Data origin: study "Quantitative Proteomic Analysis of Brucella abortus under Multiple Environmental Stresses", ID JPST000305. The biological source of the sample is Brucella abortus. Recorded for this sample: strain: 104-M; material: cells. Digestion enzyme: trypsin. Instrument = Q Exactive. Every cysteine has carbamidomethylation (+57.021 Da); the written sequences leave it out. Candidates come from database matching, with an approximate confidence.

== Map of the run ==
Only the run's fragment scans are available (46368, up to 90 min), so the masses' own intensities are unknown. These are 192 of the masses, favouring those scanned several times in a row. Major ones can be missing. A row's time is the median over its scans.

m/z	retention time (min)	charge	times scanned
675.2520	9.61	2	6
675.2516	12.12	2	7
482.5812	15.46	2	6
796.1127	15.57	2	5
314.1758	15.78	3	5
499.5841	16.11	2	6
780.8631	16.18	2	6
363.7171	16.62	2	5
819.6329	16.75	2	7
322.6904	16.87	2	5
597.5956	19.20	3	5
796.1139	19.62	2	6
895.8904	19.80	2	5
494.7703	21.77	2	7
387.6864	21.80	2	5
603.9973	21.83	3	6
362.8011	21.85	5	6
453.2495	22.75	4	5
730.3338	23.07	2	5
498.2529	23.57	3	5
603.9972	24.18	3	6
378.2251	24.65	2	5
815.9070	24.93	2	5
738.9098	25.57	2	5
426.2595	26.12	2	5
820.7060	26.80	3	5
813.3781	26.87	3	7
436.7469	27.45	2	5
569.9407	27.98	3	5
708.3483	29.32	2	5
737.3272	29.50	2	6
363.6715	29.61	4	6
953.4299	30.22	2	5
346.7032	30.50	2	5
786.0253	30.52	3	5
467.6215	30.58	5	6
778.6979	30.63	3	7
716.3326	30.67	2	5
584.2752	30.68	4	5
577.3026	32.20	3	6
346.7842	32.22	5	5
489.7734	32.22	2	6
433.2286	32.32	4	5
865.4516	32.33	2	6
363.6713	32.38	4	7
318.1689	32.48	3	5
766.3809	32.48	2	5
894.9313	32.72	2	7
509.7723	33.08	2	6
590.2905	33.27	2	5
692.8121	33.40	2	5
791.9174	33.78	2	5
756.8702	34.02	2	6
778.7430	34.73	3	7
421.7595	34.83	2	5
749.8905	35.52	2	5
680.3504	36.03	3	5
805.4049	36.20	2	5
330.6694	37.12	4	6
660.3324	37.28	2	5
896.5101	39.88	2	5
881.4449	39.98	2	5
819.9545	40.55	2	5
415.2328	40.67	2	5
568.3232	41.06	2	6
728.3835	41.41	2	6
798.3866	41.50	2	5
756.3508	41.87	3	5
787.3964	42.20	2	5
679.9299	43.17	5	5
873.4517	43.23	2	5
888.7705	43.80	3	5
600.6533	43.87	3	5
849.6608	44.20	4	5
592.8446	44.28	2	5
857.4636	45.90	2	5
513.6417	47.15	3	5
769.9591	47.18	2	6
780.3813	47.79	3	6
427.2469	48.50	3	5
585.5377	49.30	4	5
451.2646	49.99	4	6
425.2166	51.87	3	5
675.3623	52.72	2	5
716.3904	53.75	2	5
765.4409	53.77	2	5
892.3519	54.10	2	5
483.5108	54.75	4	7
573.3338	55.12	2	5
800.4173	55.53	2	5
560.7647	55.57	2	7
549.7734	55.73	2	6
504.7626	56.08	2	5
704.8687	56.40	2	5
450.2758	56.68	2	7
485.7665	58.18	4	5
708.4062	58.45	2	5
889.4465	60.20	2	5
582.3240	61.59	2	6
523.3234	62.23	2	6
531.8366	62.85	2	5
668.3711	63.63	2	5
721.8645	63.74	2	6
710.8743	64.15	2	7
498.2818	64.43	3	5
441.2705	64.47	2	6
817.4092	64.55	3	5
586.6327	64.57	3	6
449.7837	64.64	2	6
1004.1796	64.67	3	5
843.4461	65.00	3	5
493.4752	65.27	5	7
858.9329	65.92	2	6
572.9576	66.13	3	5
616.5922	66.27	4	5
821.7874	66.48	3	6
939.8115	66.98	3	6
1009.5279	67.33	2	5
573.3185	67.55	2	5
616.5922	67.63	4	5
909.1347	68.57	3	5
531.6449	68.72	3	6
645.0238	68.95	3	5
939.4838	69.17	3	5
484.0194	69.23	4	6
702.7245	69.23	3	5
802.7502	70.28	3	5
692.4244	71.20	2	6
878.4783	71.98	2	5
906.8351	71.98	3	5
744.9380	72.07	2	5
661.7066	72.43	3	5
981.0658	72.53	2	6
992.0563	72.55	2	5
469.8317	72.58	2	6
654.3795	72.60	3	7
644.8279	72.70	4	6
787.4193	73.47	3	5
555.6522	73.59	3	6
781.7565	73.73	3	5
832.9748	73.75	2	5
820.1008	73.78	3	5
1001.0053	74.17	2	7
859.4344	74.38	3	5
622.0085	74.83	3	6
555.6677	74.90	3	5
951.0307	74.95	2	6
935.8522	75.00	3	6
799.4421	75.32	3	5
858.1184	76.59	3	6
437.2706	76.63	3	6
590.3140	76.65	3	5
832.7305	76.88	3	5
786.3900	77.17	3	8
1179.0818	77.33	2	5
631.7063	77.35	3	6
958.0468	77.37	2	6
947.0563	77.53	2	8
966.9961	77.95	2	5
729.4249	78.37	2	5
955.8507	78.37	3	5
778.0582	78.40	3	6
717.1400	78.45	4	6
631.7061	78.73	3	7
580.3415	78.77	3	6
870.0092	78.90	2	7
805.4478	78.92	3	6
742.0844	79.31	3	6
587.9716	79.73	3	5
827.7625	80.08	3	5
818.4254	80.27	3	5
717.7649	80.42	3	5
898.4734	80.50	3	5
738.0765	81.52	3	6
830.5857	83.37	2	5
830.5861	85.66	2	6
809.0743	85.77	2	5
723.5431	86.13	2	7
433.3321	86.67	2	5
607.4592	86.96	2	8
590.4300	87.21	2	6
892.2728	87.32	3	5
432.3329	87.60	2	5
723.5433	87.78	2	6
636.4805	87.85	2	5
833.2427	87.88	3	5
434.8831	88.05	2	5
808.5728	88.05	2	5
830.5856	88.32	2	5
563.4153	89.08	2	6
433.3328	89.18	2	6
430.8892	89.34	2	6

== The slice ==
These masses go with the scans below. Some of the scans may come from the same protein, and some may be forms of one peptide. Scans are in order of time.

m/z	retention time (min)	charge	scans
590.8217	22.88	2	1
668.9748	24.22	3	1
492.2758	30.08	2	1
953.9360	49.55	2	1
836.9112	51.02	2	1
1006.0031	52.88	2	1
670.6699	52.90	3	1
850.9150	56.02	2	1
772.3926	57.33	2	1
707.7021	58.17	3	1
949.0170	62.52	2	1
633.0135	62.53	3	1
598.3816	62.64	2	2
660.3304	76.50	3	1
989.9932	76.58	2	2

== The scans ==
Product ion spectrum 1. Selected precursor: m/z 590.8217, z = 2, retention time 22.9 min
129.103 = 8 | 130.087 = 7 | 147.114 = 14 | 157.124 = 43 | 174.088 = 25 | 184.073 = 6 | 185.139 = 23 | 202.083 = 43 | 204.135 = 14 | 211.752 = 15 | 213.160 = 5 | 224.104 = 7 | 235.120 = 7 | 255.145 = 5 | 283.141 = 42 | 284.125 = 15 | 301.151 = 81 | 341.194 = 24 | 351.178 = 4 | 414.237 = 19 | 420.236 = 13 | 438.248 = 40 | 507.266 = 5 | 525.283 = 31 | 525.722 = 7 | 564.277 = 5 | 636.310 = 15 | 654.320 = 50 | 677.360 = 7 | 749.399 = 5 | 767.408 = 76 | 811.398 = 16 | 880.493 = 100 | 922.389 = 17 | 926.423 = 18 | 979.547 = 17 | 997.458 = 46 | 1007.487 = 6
What each peak is: 147.114 -> y1 +K | 204.135 -> y2 +G | 341.194 -> y3 +H | 438.248 -> y4 +P | 525.283 -> y5 +S | 654.320 -> y6 +E | 767.408 -> y7 +I | 880.493 -> y8 +L | 202.083 -> b2 +NS | 301.151 -> b3 +V | 414.237 -> b4 +L | 129.103 -> y1-H2O | 130.087 -> y1-NH3 | 420.236 -> y4-H2O | 507.266 -> y5-H2O | 636.310 -> y6-H2O | 749.399 -> y7-H2O | 184.073 -> b2-H2O | 283.141 -> b3-H2O | 284.125 -> b3-NH3 | 174.088 -> a2 | 213.160 -> internal-VL | 235.120 -> internal-PH
Match: NSVLIESPHGK
Confidence in the match: near certain
Protein: Phosphatidylserine decarboxylase proenzyme (psd, Q57ES4)

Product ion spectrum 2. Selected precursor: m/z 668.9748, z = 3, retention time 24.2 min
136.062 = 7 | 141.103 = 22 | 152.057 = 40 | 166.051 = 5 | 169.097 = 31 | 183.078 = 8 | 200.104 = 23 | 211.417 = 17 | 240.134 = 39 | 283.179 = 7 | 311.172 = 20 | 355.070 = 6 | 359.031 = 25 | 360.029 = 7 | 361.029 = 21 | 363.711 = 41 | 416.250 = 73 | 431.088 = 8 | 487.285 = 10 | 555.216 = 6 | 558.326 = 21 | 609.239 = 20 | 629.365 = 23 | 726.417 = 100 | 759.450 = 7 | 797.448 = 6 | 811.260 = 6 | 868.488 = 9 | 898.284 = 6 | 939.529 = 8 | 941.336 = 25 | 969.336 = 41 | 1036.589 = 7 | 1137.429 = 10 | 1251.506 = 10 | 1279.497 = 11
What each peak is: none made
Match: not identified

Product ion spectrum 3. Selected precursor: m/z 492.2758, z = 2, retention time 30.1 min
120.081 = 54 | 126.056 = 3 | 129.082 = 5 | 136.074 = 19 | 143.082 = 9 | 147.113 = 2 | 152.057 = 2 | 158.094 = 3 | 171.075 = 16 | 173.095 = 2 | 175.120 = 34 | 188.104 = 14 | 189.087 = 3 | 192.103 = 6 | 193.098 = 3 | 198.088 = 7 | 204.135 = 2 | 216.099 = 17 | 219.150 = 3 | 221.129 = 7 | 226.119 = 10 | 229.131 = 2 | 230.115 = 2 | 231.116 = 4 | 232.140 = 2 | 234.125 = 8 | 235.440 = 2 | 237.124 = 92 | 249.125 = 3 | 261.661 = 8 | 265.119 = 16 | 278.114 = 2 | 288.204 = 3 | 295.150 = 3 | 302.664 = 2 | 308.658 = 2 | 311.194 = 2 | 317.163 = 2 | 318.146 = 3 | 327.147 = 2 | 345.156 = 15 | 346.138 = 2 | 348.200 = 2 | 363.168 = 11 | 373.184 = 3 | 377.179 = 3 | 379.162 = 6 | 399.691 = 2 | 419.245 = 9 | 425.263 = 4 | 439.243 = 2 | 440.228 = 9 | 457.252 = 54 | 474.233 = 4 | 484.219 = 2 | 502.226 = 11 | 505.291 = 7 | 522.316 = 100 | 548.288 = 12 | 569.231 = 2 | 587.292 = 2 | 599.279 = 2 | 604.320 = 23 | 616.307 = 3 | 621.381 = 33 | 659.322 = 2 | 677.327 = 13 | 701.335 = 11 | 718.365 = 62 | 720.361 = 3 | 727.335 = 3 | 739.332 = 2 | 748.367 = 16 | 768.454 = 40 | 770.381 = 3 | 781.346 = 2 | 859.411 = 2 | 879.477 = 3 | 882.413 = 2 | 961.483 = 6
What each peak is: 175.120 -> y1 +R | 425.263 -> y3 +IH | 522.316 -> y4 +P | 261.661 -> y4²⁺ | 621.381 -> y5 +V | 311.194 -> y5²⁺ | 768.454 -> y6 +F | 216.099 -> b2 +NT | 363.168 -> b3 +F | 158.094 -> y1-NH3 | 295.150 -> y2-NH3 | 505.291 -> y4-NH3 | 198.088 -> b2-H2O | 345.156 -> b3-H2O | 346.138 -> b3-NH3 | 188.104 -> a2 | 221.129 -> internal-TF-CO | 249.125 -> internal-TF | 120.081 -> Imm-F
Match: NTFVPIHR
Confidence in the match: near certain
Protein: Phosphatidylserine decarboxylase proenzyme (psd, Q57ES4)
Likely co-fragmented peptide: TYNFPQGR, 2+, precursor 491.74. Ions: 232.140 -> y2 | 265.119 -> b2 | 379.162 -> b3 | 457.252 -> y4 | 604.320 -> y5 | 718.365 -> y6

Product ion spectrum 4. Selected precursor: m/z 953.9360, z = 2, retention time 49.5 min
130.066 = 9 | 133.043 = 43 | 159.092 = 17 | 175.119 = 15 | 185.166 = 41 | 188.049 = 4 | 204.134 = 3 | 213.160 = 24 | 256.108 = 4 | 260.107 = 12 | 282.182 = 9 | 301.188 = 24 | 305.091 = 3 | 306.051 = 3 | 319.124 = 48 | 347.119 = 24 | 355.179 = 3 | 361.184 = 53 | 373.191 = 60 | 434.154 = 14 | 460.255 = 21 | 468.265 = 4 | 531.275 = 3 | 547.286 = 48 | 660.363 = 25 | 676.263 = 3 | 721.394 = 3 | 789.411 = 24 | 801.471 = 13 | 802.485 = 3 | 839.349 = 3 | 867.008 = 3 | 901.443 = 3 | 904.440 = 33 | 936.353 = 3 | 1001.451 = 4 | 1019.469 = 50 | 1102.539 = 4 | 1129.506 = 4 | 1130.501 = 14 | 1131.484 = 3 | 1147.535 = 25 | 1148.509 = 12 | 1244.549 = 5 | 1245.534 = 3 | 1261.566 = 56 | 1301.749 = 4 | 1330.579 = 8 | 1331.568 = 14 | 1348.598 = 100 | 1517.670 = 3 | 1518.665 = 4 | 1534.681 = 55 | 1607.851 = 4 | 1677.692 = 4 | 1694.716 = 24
What each peak is: 175.119 -> y1 +R | 361.184 -> y3 +GE | 460.255 -> y4 +V | 547.286 -> y5 +S | 660.363 -> y6 +L | 789.411 -> y7 +E | 904.440 -> y8 +D | 1019.469 -> y9 +D | 1147.535 -> y10 +Q | 1261.566 -> y11 +N | 1348.598 -> y12 +S | 1534.681 -> y13 +W | 1694.716 -> y14 +C | 213.160 -> b2 +IV | 373.191 -> b3 +C | 1001.451 -> y9-H2O | 1129.506 -> y10-H2O | 1130.501 -> y10-NH3 | 1244.549 -> y11-NH3 | 1330.579 -> y12-H2O | 1331.568 -> y12-NH3 | 1517.670 -> y13-NH3 | 1677.692 -> y14-NH3 | 839.349 -> y14-NH3²⁺ | 355.179 -> b3-H2O | 185.166 -> a2 | 260.107 -> internal-VC | 319.124 -> internal-CW-CO | 347.119 -> internal-CW | 434.154 -> internal-CWS | 133.043 -> Imm-C(cam) | 159.092 -> Imm-W | 1518.665 -> y13-NH3 iso1
Match: IVCWSNQDDELSVGER
Confidence in the match: near certain
Protein: Phosphatidylserine decarboxylase proenzyme (psd, Q57ES4)

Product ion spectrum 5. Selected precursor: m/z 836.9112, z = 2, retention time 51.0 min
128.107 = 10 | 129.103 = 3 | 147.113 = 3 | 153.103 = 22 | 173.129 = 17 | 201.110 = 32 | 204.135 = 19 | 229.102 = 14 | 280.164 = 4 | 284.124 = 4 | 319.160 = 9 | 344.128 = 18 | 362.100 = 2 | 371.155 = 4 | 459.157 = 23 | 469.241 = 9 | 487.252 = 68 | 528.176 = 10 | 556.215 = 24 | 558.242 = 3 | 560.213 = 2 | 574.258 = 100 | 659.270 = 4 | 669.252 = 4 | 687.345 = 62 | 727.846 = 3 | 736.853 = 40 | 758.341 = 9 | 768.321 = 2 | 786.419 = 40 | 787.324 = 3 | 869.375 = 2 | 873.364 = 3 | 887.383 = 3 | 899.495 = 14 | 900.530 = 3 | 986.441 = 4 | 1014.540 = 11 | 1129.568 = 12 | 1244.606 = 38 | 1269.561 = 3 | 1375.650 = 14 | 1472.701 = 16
What each peak is: 147.113 -> y1 +K | 204.135 -> y2 +G | 319.160 -> y3 +D | 487.252 -> y5 +PA | 1014.540 -> y10 | 1129.568 -> y11 +D | 1244.606 -> y12 +D | 1375.650 -> y13 +M | 1472.701 -> y14 +P | 736.853 -> y14²⁺ | 659.270 -> b6 | 887.383 -> b8 +DL | 986.441 -> b9 +V | 129.103 -> y1-H2O | 469.241 -> y5-H2O | 727.846 -> y14-H2O²⁺ | 280.164 -> b3-H2O | 869.375 -> b8-H2O | 173.129 -> a2 | 284.124 -> internal-PAD | 344.128 -> internal-PMD | 362.100 -> internal-MDD | 371.155 -> internal-SPAD | 459.157 -> internal-PMDD
Match: VTPMDDDLVISPADGK
Confidence in the match: near certain
Protein: Phosphatidylserine decarboxylase proenzyme (psd, Q57ES4)

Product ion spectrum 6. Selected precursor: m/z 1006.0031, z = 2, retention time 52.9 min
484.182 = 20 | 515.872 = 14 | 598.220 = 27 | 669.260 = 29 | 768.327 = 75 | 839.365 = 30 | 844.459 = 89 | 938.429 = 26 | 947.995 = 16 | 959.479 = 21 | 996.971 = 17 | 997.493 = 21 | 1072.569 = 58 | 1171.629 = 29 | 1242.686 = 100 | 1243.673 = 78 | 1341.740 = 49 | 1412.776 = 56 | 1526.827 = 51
What each peak is: 844.459 -> y8 | 959.479 -> y9 +D | 1072.569 -> y10 +L | 1171.629 -> y11 +V | 1242.686 -> y12 +A | 1341.740 -> y13 +V | 1412.776 -> y14 +A | 1526.827 -> y15 +N | 947.995 -> y19²⁺ | 484.182 -> b5 | 598.220 -> b6 +N | 669.260 -> b7 +A | 768.327 -> b8 +V | 839.365 -> b9 +A | 938.429 -> b10 +V | 996.971 -> parent-NH3²⁺
Match: DSGSHNAVAVLDGGEIIAER via the M+1 peak
Confidence in the match: very likely
Protein: Glutamine-dependent NAD(+) synthetase (nadE, Q57DB4)

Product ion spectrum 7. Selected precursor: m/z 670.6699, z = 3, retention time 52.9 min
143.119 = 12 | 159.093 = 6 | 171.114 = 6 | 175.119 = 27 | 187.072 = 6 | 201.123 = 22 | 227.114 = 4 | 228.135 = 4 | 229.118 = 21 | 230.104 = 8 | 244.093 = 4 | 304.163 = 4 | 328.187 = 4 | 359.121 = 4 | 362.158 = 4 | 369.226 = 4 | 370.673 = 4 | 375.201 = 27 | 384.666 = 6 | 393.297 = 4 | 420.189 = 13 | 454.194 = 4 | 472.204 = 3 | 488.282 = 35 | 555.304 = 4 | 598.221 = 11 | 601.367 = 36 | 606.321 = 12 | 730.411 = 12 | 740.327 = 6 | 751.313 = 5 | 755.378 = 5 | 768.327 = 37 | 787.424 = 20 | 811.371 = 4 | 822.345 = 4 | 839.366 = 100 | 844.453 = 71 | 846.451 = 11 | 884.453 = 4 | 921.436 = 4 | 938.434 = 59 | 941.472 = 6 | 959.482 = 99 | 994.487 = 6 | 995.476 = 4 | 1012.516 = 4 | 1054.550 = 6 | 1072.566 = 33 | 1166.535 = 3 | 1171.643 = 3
What each peak is: 175.119 -> y1 +R | 304.163 -> y2 +E | 375.201 -> y3 +A | 488.282 -> y4 +I | 601.367 -> y5 +I | 730.411 -> y6 +E | 787.424 -> y7 +G | 844.453 -> y8 +G | 959.482 -> y9 +D | 1072.566 -> y10 +L | 1171.643 -> y11 +V | 598.221 -> b6 | 768.327 -> b8 +AV | 384.666 -> b8²⁺ | 839.366 -> b9 +A | 420.189 -> b9²⁺ | 938.434 -> b10 +V | 1166.535 -> b12 +LD | 941.472 -> y9-H2O | 1054.550 -> y10-H2O | 751.313 -> b8-NH3 | 822.345 -> b9-NH3 | 811.371 -> a9 | 143.119 -> internal-AV-CO | 171.114 -> internal-AV | 187.072 -> internal-GE | 201.123 -> internal-LD-CO | 229.118 -> internal-LD | 244.093 -> internal-GGE | 328.187 -> internal-VLD | 359.121 -> internal-DGGE
Match: DSGSHNAVAVLDGGEIIAER
Confidence in the match: near certain
Protein: Glutamine-dependent NAD(+) synthetase (nadE, Q57DB4)

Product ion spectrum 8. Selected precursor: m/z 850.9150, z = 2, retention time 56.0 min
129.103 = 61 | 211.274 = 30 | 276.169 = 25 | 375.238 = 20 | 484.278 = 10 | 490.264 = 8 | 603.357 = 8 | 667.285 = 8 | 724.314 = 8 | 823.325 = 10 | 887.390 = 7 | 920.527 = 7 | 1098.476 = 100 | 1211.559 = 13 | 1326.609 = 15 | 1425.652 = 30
What each peak is: 667.285 -> y5 | 724.314 -> y6 +G | 887.390 -> y7 +Y | 1098.476 -> y9 +PN | 1211.559 -> y10 +L | 1326.609 -> y11 +D | 276.169 -> b2 +FK | 375.238 -> b3 +V | 490.264 -> b4 +D | 603.357 -> b5 +L | 1425.652 -> b12 | 129.103 -> y1-H2O
Match: FKVDLPNYGEFDEK
Confidence in the match: near certain
Protein: Glutamine-dependent NAD(+) synthetase (nadE, Q57DB4)

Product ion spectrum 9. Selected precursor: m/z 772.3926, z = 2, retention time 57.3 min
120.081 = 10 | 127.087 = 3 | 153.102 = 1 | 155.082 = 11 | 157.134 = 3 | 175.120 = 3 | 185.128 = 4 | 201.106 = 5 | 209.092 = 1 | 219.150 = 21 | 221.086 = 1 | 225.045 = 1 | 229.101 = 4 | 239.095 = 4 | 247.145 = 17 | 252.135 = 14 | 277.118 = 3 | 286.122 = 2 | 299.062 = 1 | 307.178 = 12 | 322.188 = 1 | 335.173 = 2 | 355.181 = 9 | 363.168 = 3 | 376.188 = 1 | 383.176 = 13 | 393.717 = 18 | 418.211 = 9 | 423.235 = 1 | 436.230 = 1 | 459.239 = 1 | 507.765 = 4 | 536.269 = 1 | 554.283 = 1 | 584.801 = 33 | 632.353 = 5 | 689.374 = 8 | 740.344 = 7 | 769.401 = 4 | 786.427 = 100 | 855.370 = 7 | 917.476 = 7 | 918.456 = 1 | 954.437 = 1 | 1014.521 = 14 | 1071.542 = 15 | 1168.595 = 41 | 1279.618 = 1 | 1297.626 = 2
What each peak is: 175.120 -> y1 +R | 322.188 -> y2 +F | 436.230 -> y3 +N | 632.353 -> y5 +PV | 689.374 -> y6 +G | 786.427 -> y7 +P | 393.717 -> y7²⁺ | 917.476 -> y8 +M | 459.239 -> y8²⁺ | 1014.521 -> y9 +P | 507.765 -> y9²⁺ | 1071.542 -> y10 +G | 536.269 -> y10²⁺ | 1168.595 -> y11 +P | 584.801 -> y11²⁺ | 1297.626 -> y12 +E | 247.145 -> b2 +VF | 376.188 -> b3 +E | 769.401 -> y7-NH3 | 1279.618 -> y12-H2O | 740.344 -> b7-H2O | 219.150 -> a2 | 127.087 -> internal-PG-CO | 155.082 -> internal-PG | 201.106 -> internal-PM-CO | 229.101 -> internal-PM | 252.135 -> internal-PGP | 277.118 -> internal-FE | 286.122 -> internal-GPM | 383.176 -> internal-PGPM | 120.081 -> Imm-F
Match: VFEPGPMPGPVNFR
Confidence in the match: near certain
Protein: Glutamine-dependent NAD(+) synthetase (nadE, Q57DB4)

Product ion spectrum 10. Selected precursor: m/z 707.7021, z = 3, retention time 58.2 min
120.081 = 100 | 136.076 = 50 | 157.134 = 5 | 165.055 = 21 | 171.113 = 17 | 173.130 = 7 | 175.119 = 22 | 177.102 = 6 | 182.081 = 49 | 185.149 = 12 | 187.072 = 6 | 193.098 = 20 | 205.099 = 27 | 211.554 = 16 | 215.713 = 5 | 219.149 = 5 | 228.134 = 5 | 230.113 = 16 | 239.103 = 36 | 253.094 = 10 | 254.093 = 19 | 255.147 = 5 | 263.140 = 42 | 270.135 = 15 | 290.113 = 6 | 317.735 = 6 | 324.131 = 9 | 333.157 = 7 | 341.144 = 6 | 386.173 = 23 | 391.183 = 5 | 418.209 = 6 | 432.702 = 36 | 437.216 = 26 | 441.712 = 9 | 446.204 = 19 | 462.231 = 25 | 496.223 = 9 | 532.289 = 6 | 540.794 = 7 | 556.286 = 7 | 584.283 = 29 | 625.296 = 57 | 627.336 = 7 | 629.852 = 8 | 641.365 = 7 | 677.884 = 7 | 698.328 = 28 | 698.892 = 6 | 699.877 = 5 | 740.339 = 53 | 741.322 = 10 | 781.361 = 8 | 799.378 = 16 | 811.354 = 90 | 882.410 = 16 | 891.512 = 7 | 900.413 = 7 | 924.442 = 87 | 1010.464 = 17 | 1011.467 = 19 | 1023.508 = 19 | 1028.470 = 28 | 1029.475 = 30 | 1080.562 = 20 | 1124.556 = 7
What each peak is: 175.119 -> y1 +R | 462.231 -> y4 +GTE | 625.296 -> y5 +Y | 811.354 -> y7 +AD | 924.442 -> y8 +L | 1023.508 -> y9 +V | 1124.556 -> y10 +T | 171.113 -> b2 +VA | 1080.562 -> b12-H2O | 228.134 -> internal-AVG | 136.076 -> Imm-Y
Match: VAVGQTAIAGETVLADYGTER
Confidence in the match: very likely
Protein: Phosphatidylserine decarboxylase proenzyme (psd, Q57ES4)

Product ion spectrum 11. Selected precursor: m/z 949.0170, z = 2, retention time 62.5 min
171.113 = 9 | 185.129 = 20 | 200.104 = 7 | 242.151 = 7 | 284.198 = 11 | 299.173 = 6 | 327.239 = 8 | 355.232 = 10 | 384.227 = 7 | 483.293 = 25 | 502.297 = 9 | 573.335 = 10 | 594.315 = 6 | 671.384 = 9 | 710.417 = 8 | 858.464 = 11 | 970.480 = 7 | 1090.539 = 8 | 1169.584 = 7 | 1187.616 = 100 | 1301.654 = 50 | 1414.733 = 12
What each peak is: 502.297 -> y5 | 573.335 -> y6 +A | 858.464 -> y9 +GDI | 1090.539 -> y11 +TM | 1187.616 -> y12 +P | 594.315 -> y12²⁺ | 1301.654 -> y13 +N | 1414.733 -> y14 +L | 185.129 -> b2 +IA | 284.198 -> b3 +V | 355.232 -> b4 +A | 483.293 -> b5 +Q | 710.417 -> b7 +LN | 1169.584 -> y12-H2O | 327.239 -> a4 | 171.113 -> internal-AV | 200.104 -> internal-AQ | 242.151 -> internal-QL | 299.173 -> internal-VAQ
Match: IAVAQLNPTMGDIAGNLAK
Confidence in the match: near certain
Protein: Glutamine-dependent NAD(+) synthetase (nadE, Q57DB4)

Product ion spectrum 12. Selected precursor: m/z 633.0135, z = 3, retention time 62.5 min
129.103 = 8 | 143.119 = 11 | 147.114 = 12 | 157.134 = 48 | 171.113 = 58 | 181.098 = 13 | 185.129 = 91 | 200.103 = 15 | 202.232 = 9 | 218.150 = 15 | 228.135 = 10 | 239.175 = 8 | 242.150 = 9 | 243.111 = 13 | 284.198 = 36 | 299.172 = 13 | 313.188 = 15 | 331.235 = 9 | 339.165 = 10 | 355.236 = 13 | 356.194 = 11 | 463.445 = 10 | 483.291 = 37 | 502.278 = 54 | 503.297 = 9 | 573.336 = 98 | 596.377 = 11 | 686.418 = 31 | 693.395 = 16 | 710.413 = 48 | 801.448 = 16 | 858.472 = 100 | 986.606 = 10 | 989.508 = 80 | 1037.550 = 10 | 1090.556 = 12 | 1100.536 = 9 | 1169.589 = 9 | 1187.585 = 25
The same neutral mass as scan 11, in a different charge state and at about the same time. Shared peaks include that scan's b2, b3, b4, b5, b7, y6, y9 and y11.
What each peak is: 147.114 -> y1 +K | 218.150 -> y2 +A | 331.235 -> y3 +L | 573.336 -> y6 +AGN | 686.418 -> y7 +I | 801.448 -> y8 +D | 858.472 -> y9 +G | 989.508 -> y10 +M | 1090.556 -> y11 +T | 185.129 -> b2 +IA | 284.198 -> b3 +V | 355.236 -> b4 +A | 483.291 -> b5 +Q | 596.377 -> b6 +L | 710.413 -> b7 +N | 129.103 -> y1-H2O | 1169.589 -> y12-H2O | 693.395 -> b7-NH3 | 157.134 -> a2 | 143.119 -> internal-AV-CO | 171.113 -> internal-AV | 200.103 -> internal-AQ | 228.135 -> internal-LN | 242.150 -> internal-QL | 243.111 -> internal-AGN | 299.172 -> internal-VAQ | 313.188 -> internal-AQL | 356.194 -> internal-QLN
Match: IAVAQLNPTMGDIAGNLAK
Confidence in the match: near certain
Protein: Glutamine-dependent NAD(+) synthetase (nadE, Q57DB4)

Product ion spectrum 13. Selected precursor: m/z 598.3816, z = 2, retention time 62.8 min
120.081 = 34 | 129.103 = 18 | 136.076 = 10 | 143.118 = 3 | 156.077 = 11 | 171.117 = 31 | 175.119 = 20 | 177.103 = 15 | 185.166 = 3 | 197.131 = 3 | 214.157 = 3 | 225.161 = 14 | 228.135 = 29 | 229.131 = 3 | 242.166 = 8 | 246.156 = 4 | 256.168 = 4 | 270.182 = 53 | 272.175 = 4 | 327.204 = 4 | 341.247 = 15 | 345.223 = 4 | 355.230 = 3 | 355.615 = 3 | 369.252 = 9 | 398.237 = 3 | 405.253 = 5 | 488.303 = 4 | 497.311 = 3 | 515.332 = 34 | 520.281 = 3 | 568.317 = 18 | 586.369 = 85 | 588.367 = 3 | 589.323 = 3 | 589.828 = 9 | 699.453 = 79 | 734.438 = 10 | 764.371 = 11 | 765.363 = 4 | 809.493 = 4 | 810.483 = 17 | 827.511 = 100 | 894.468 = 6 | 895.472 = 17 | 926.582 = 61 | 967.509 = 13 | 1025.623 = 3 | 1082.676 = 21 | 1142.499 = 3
What each peak is: 175.119 -> y1 +R | 246.156 -> y2 +A | 345.223 -> y3 +V | 515.332 -> y5 +GL | 586.369 -> y6 +A | 699.453 -> y7 +I | 827.511 -> y8 +Q | 926.582 -> y9 +V | 1082.676 -> y11 +GV | 270.182 -> b3 +IGV | 369.252 -> b4 +V | 497.311 -> b5 +Q | 229.131 -> y2-NH3 | 810.483 -> y8-NH3 | 143.118 -> a2 | 228.135 -> internal-VQ | 256.168 -> internal-GVV | 327.204 -> internal-VVQ
Match: IGVVQIAGLVAR
Confidence in the match: near certain
Protein: Phosphatidylserine decarboxylase proenzyme (psd, Q57ES4)

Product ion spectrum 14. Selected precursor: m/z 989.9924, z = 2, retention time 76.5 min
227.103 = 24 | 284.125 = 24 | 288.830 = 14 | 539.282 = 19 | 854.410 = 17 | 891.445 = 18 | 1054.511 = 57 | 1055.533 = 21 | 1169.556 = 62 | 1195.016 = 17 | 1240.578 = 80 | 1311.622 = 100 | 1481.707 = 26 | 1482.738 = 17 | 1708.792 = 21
What each peak is: 891.445 -> y8 | 1054.511 -> y9 +Y | 1169.556 -> y10 +D | 1240.578 -> y11 +A | 1311.622 -> y12 +A | 1481.707 -> y14 +GL | 854.410 -> y16²⁺ +PE | 227.103 -> internal-PE | 284.125 -> internal-PEG | 539.282 -> internal-PEGLAA
Match: ASLPEGLAADYAACMLGLR
Confidence in the match: very likely
Protein: Glutamine-dependent NAD(+) synthetase (nadE, Q57DB4)

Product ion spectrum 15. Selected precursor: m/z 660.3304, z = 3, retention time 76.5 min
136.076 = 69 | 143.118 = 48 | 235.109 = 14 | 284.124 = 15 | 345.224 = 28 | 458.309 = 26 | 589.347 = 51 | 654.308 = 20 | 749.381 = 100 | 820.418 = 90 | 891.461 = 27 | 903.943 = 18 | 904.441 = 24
What each peak is: 345.224 -> y3 +GLR | 458.309 -> y4 +L | 589.347 -> y5 +M | 749.381 -> y6 +C | 820.418 -> y7 +A | 891.461 -> y8 +A | 235.109 -> internal-YA | 284.124 -> internal-PEG | 136.076 -> Imm-Y
Match: ASLPEGLAADYAACMLGLR
Confidence in the match: very likely
Protein: Glutamine-dependent NAD(+) synthetase (nadE, Q57DB4)

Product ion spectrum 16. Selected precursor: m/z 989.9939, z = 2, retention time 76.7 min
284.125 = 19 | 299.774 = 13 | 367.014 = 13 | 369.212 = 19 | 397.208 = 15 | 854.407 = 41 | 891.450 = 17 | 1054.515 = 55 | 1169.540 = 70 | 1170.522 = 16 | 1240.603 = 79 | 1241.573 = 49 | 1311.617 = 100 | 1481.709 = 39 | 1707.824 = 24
Same precursor as scan 14 and at about the same time. Recurring here: scan 14's y8, y9, y10, y12, y14 and y16²⁺.
What each peak is: 891.450 -> y8 | 1054.515 -> y9 +Y | 1169.540 -> y10 +D | 1311.617 -> y12 +AA | 1481.709 -> y14 +GL | 1707.824 -> y16 +PE | 854.407 -> y16²⁺ | 369.212 -> b4 | 284.125 -> internal-PEG | 397.208 -> internal-LPEG
Match: ASLPEGLAADYAACMLGLR
Confidence in the match: very likely
Protein: Glutamine-dependent NAD(+) synthetase (nadE, Q57DB4)

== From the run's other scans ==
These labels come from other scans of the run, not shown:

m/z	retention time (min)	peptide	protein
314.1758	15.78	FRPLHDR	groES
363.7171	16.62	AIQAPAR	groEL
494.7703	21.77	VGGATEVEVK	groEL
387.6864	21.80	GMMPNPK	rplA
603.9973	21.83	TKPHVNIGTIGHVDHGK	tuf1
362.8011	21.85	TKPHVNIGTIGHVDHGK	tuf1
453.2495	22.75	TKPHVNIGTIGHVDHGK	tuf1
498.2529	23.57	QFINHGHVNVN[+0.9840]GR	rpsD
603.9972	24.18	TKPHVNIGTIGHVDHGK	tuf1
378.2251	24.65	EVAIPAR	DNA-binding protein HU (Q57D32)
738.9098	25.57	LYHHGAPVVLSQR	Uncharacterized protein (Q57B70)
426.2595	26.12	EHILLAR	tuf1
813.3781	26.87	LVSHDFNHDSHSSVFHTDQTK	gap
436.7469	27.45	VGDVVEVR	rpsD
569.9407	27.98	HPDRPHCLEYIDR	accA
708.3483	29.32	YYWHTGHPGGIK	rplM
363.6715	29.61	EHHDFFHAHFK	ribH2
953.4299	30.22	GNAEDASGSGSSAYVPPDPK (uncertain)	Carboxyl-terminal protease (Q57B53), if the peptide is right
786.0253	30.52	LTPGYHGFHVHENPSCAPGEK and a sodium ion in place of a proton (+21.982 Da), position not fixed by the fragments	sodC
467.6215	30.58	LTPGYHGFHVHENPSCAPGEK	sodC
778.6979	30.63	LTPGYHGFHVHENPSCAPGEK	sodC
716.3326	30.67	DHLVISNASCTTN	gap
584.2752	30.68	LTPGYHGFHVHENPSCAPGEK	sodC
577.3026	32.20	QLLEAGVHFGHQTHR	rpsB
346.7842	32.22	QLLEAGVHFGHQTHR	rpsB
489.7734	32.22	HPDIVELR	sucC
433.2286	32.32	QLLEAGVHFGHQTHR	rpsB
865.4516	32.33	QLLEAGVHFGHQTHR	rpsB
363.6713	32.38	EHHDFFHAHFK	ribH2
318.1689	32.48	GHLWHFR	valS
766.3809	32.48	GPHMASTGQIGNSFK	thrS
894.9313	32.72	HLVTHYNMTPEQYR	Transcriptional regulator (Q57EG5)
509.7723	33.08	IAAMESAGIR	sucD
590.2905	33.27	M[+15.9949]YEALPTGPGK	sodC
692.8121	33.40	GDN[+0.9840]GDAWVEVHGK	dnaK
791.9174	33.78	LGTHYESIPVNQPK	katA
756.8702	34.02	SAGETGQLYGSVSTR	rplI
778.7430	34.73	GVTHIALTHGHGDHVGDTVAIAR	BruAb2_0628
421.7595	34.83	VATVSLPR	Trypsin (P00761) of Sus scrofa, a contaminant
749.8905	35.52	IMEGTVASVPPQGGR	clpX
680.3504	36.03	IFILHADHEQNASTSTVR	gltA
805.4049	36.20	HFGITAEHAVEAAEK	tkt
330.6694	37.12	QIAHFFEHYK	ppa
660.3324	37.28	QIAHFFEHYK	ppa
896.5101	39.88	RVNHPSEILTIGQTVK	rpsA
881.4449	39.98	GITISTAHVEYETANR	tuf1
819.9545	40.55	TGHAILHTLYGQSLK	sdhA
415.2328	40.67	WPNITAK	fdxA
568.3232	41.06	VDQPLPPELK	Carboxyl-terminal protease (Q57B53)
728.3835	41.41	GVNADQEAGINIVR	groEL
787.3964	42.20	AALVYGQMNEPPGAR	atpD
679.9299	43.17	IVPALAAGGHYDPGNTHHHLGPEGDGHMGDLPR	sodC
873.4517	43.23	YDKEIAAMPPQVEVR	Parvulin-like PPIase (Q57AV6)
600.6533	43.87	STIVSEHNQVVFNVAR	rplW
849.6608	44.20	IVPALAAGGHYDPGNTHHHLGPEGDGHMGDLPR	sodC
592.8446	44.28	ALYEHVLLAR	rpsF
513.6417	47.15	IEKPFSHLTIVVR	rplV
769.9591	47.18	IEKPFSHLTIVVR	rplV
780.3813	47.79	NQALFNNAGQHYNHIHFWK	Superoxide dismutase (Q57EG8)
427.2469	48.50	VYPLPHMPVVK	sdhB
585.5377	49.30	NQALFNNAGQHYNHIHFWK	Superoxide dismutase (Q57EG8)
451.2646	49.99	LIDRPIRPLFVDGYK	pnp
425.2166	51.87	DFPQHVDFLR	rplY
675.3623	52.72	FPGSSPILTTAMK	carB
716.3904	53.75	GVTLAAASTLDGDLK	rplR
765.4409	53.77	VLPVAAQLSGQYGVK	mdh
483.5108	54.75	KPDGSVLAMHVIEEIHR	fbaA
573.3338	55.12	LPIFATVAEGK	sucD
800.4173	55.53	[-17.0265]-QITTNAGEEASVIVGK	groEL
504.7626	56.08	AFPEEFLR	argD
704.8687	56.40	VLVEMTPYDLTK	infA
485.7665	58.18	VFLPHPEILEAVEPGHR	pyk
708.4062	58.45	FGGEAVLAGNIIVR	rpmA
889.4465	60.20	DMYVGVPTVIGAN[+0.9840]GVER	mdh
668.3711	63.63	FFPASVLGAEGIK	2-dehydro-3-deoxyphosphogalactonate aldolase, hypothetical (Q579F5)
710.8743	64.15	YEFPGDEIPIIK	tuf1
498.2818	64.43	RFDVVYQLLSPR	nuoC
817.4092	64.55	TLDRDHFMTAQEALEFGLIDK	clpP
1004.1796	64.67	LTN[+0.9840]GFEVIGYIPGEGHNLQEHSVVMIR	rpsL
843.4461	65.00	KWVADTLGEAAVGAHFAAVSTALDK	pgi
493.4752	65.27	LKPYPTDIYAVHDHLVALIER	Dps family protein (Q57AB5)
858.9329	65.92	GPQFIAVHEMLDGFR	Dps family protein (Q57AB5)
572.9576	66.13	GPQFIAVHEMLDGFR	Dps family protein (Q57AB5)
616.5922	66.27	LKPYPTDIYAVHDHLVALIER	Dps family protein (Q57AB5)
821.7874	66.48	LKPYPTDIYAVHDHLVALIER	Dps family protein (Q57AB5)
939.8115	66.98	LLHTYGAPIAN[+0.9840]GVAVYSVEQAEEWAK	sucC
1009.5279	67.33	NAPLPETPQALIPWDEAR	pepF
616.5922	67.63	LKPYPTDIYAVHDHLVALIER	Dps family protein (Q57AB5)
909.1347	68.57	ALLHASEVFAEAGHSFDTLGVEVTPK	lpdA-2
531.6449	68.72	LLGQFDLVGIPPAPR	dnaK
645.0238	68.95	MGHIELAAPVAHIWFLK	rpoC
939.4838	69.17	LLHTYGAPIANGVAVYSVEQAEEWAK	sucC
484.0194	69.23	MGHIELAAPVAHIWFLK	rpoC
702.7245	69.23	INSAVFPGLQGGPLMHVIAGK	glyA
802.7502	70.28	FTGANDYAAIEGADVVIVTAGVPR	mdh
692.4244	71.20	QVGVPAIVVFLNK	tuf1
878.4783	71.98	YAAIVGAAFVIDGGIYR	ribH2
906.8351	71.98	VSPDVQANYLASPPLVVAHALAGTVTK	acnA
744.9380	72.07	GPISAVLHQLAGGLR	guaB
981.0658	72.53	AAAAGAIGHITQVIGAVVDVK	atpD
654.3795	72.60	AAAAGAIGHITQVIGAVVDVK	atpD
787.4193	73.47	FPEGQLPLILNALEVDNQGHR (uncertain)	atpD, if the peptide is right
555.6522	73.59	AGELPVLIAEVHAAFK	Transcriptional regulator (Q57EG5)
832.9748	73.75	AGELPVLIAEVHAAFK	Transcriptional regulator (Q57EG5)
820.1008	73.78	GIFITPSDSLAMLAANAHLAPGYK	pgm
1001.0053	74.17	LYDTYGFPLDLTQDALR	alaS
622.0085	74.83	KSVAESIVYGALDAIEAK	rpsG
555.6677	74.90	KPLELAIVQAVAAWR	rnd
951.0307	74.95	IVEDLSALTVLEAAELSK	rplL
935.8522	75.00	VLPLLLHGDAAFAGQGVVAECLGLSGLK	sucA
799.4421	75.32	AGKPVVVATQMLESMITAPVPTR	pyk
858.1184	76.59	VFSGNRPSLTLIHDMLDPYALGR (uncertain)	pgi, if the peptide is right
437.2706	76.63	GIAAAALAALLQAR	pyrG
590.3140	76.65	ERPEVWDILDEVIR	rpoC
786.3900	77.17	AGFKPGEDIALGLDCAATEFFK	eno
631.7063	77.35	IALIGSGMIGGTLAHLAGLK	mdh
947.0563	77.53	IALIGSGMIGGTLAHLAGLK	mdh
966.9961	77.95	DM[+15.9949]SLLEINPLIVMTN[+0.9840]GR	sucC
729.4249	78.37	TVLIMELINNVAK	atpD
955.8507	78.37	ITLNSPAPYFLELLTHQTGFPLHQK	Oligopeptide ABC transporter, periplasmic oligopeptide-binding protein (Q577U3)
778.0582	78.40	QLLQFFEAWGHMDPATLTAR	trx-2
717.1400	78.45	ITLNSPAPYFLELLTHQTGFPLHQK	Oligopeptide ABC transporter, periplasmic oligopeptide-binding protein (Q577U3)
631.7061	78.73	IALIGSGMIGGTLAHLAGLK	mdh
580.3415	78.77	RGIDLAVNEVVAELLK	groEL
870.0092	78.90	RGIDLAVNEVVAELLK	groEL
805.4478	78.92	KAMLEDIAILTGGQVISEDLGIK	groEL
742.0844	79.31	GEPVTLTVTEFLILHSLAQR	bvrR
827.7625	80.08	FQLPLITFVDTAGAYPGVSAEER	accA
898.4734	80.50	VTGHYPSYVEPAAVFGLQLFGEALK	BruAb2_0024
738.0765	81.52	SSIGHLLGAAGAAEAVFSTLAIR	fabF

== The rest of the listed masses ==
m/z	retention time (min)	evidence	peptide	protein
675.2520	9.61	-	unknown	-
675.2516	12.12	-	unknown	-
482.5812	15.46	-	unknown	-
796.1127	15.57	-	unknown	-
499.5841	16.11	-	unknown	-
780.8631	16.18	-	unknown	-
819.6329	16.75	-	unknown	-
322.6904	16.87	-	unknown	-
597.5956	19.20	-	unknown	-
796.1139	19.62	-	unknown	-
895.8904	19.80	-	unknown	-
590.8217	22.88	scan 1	NSVLIESPHGK	psd
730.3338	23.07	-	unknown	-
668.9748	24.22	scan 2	unknown	-
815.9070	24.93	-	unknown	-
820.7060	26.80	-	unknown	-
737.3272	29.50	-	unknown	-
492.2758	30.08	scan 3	NTFVPIHR	psd
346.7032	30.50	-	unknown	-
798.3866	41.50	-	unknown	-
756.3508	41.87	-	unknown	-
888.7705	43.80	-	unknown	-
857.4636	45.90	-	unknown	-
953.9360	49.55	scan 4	IVCWSNQDDELSVGER	psd
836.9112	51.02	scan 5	VTPMDDDLVISPADGK	psd
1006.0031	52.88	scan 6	DSGSHNAVAVLDGGEIIAER via the M+1 peak	nadE
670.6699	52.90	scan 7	DSGSHNAVAVLDGGEIIAER	nadE
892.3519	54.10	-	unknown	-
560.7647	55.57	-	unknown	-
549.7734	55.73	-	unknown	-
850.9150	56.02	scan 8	FKVDLPNYGEFDEK	nadE
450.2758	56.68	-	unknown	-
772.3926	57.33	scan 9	VFEPGPMPGPVNFR	nadE
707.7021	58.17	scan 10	VAVGQTAIAGETVLADYGTER	psd
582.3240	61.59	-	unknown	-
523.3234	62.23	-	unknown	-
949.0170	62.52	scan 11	IAVAQLNPTMGDIAGNLAK	nadE
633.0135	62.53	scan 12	IAVAQLNPTMGDIAGNLAK	nadE
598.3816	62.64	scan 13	IGVVQIAGLVAR	psd
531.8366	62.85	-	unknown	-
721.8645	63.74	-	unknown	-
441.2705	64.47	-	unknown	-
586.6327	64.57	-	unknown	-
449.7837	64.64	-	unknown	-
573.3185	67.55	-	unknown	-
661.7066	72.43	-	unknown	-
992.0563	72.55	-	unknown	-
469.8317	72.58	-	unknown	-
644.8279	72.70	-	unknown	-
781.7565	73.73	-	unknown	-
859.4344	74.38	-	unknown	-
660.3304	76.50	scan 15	ASLPEGLAADYAACMLGLR	nadE
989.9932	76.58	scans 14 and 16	ASLPEGLAADYAACMLGLR	nadE
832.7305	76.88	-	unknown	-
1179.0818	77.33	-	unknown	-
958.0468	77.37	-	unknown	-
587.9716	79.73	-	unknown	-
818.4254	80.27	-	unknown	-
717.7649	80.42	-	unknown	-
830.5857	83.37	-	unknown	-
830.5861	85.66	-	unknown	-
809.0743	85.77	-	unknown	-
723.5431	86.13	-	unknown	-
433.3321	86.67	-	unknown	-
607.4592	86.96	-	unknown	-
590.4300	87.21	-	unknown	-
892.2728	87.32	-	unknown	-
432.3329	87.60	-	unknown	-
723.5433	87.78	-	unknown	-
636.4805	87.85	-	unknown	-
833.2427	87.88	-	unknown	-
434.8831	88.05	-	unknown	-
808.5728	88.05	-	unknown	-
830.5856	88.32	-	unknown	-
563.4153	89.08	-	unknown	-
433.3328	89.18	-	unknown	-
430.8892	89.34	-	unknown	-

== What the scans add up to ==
- Scans 1, 3, 4, 5, 10 and 13: 6 peptides of Phosphatidylserine decarboxylase proenzyme (psd, Q57ES4). These scans cover residues 9-16, 60-75, 143-165, 167-182 and 204-224 of its 232 residues.
- Scans 6, 7, 8, 9, 11, 12, 14, 15 and 16: 5 peptides of Glutamine-dependent NAD(+) synthetase (nadE, Q57DB4). These scans cover residues 4-22, 90-123, 125-138 and 257-275 of its 550 residues.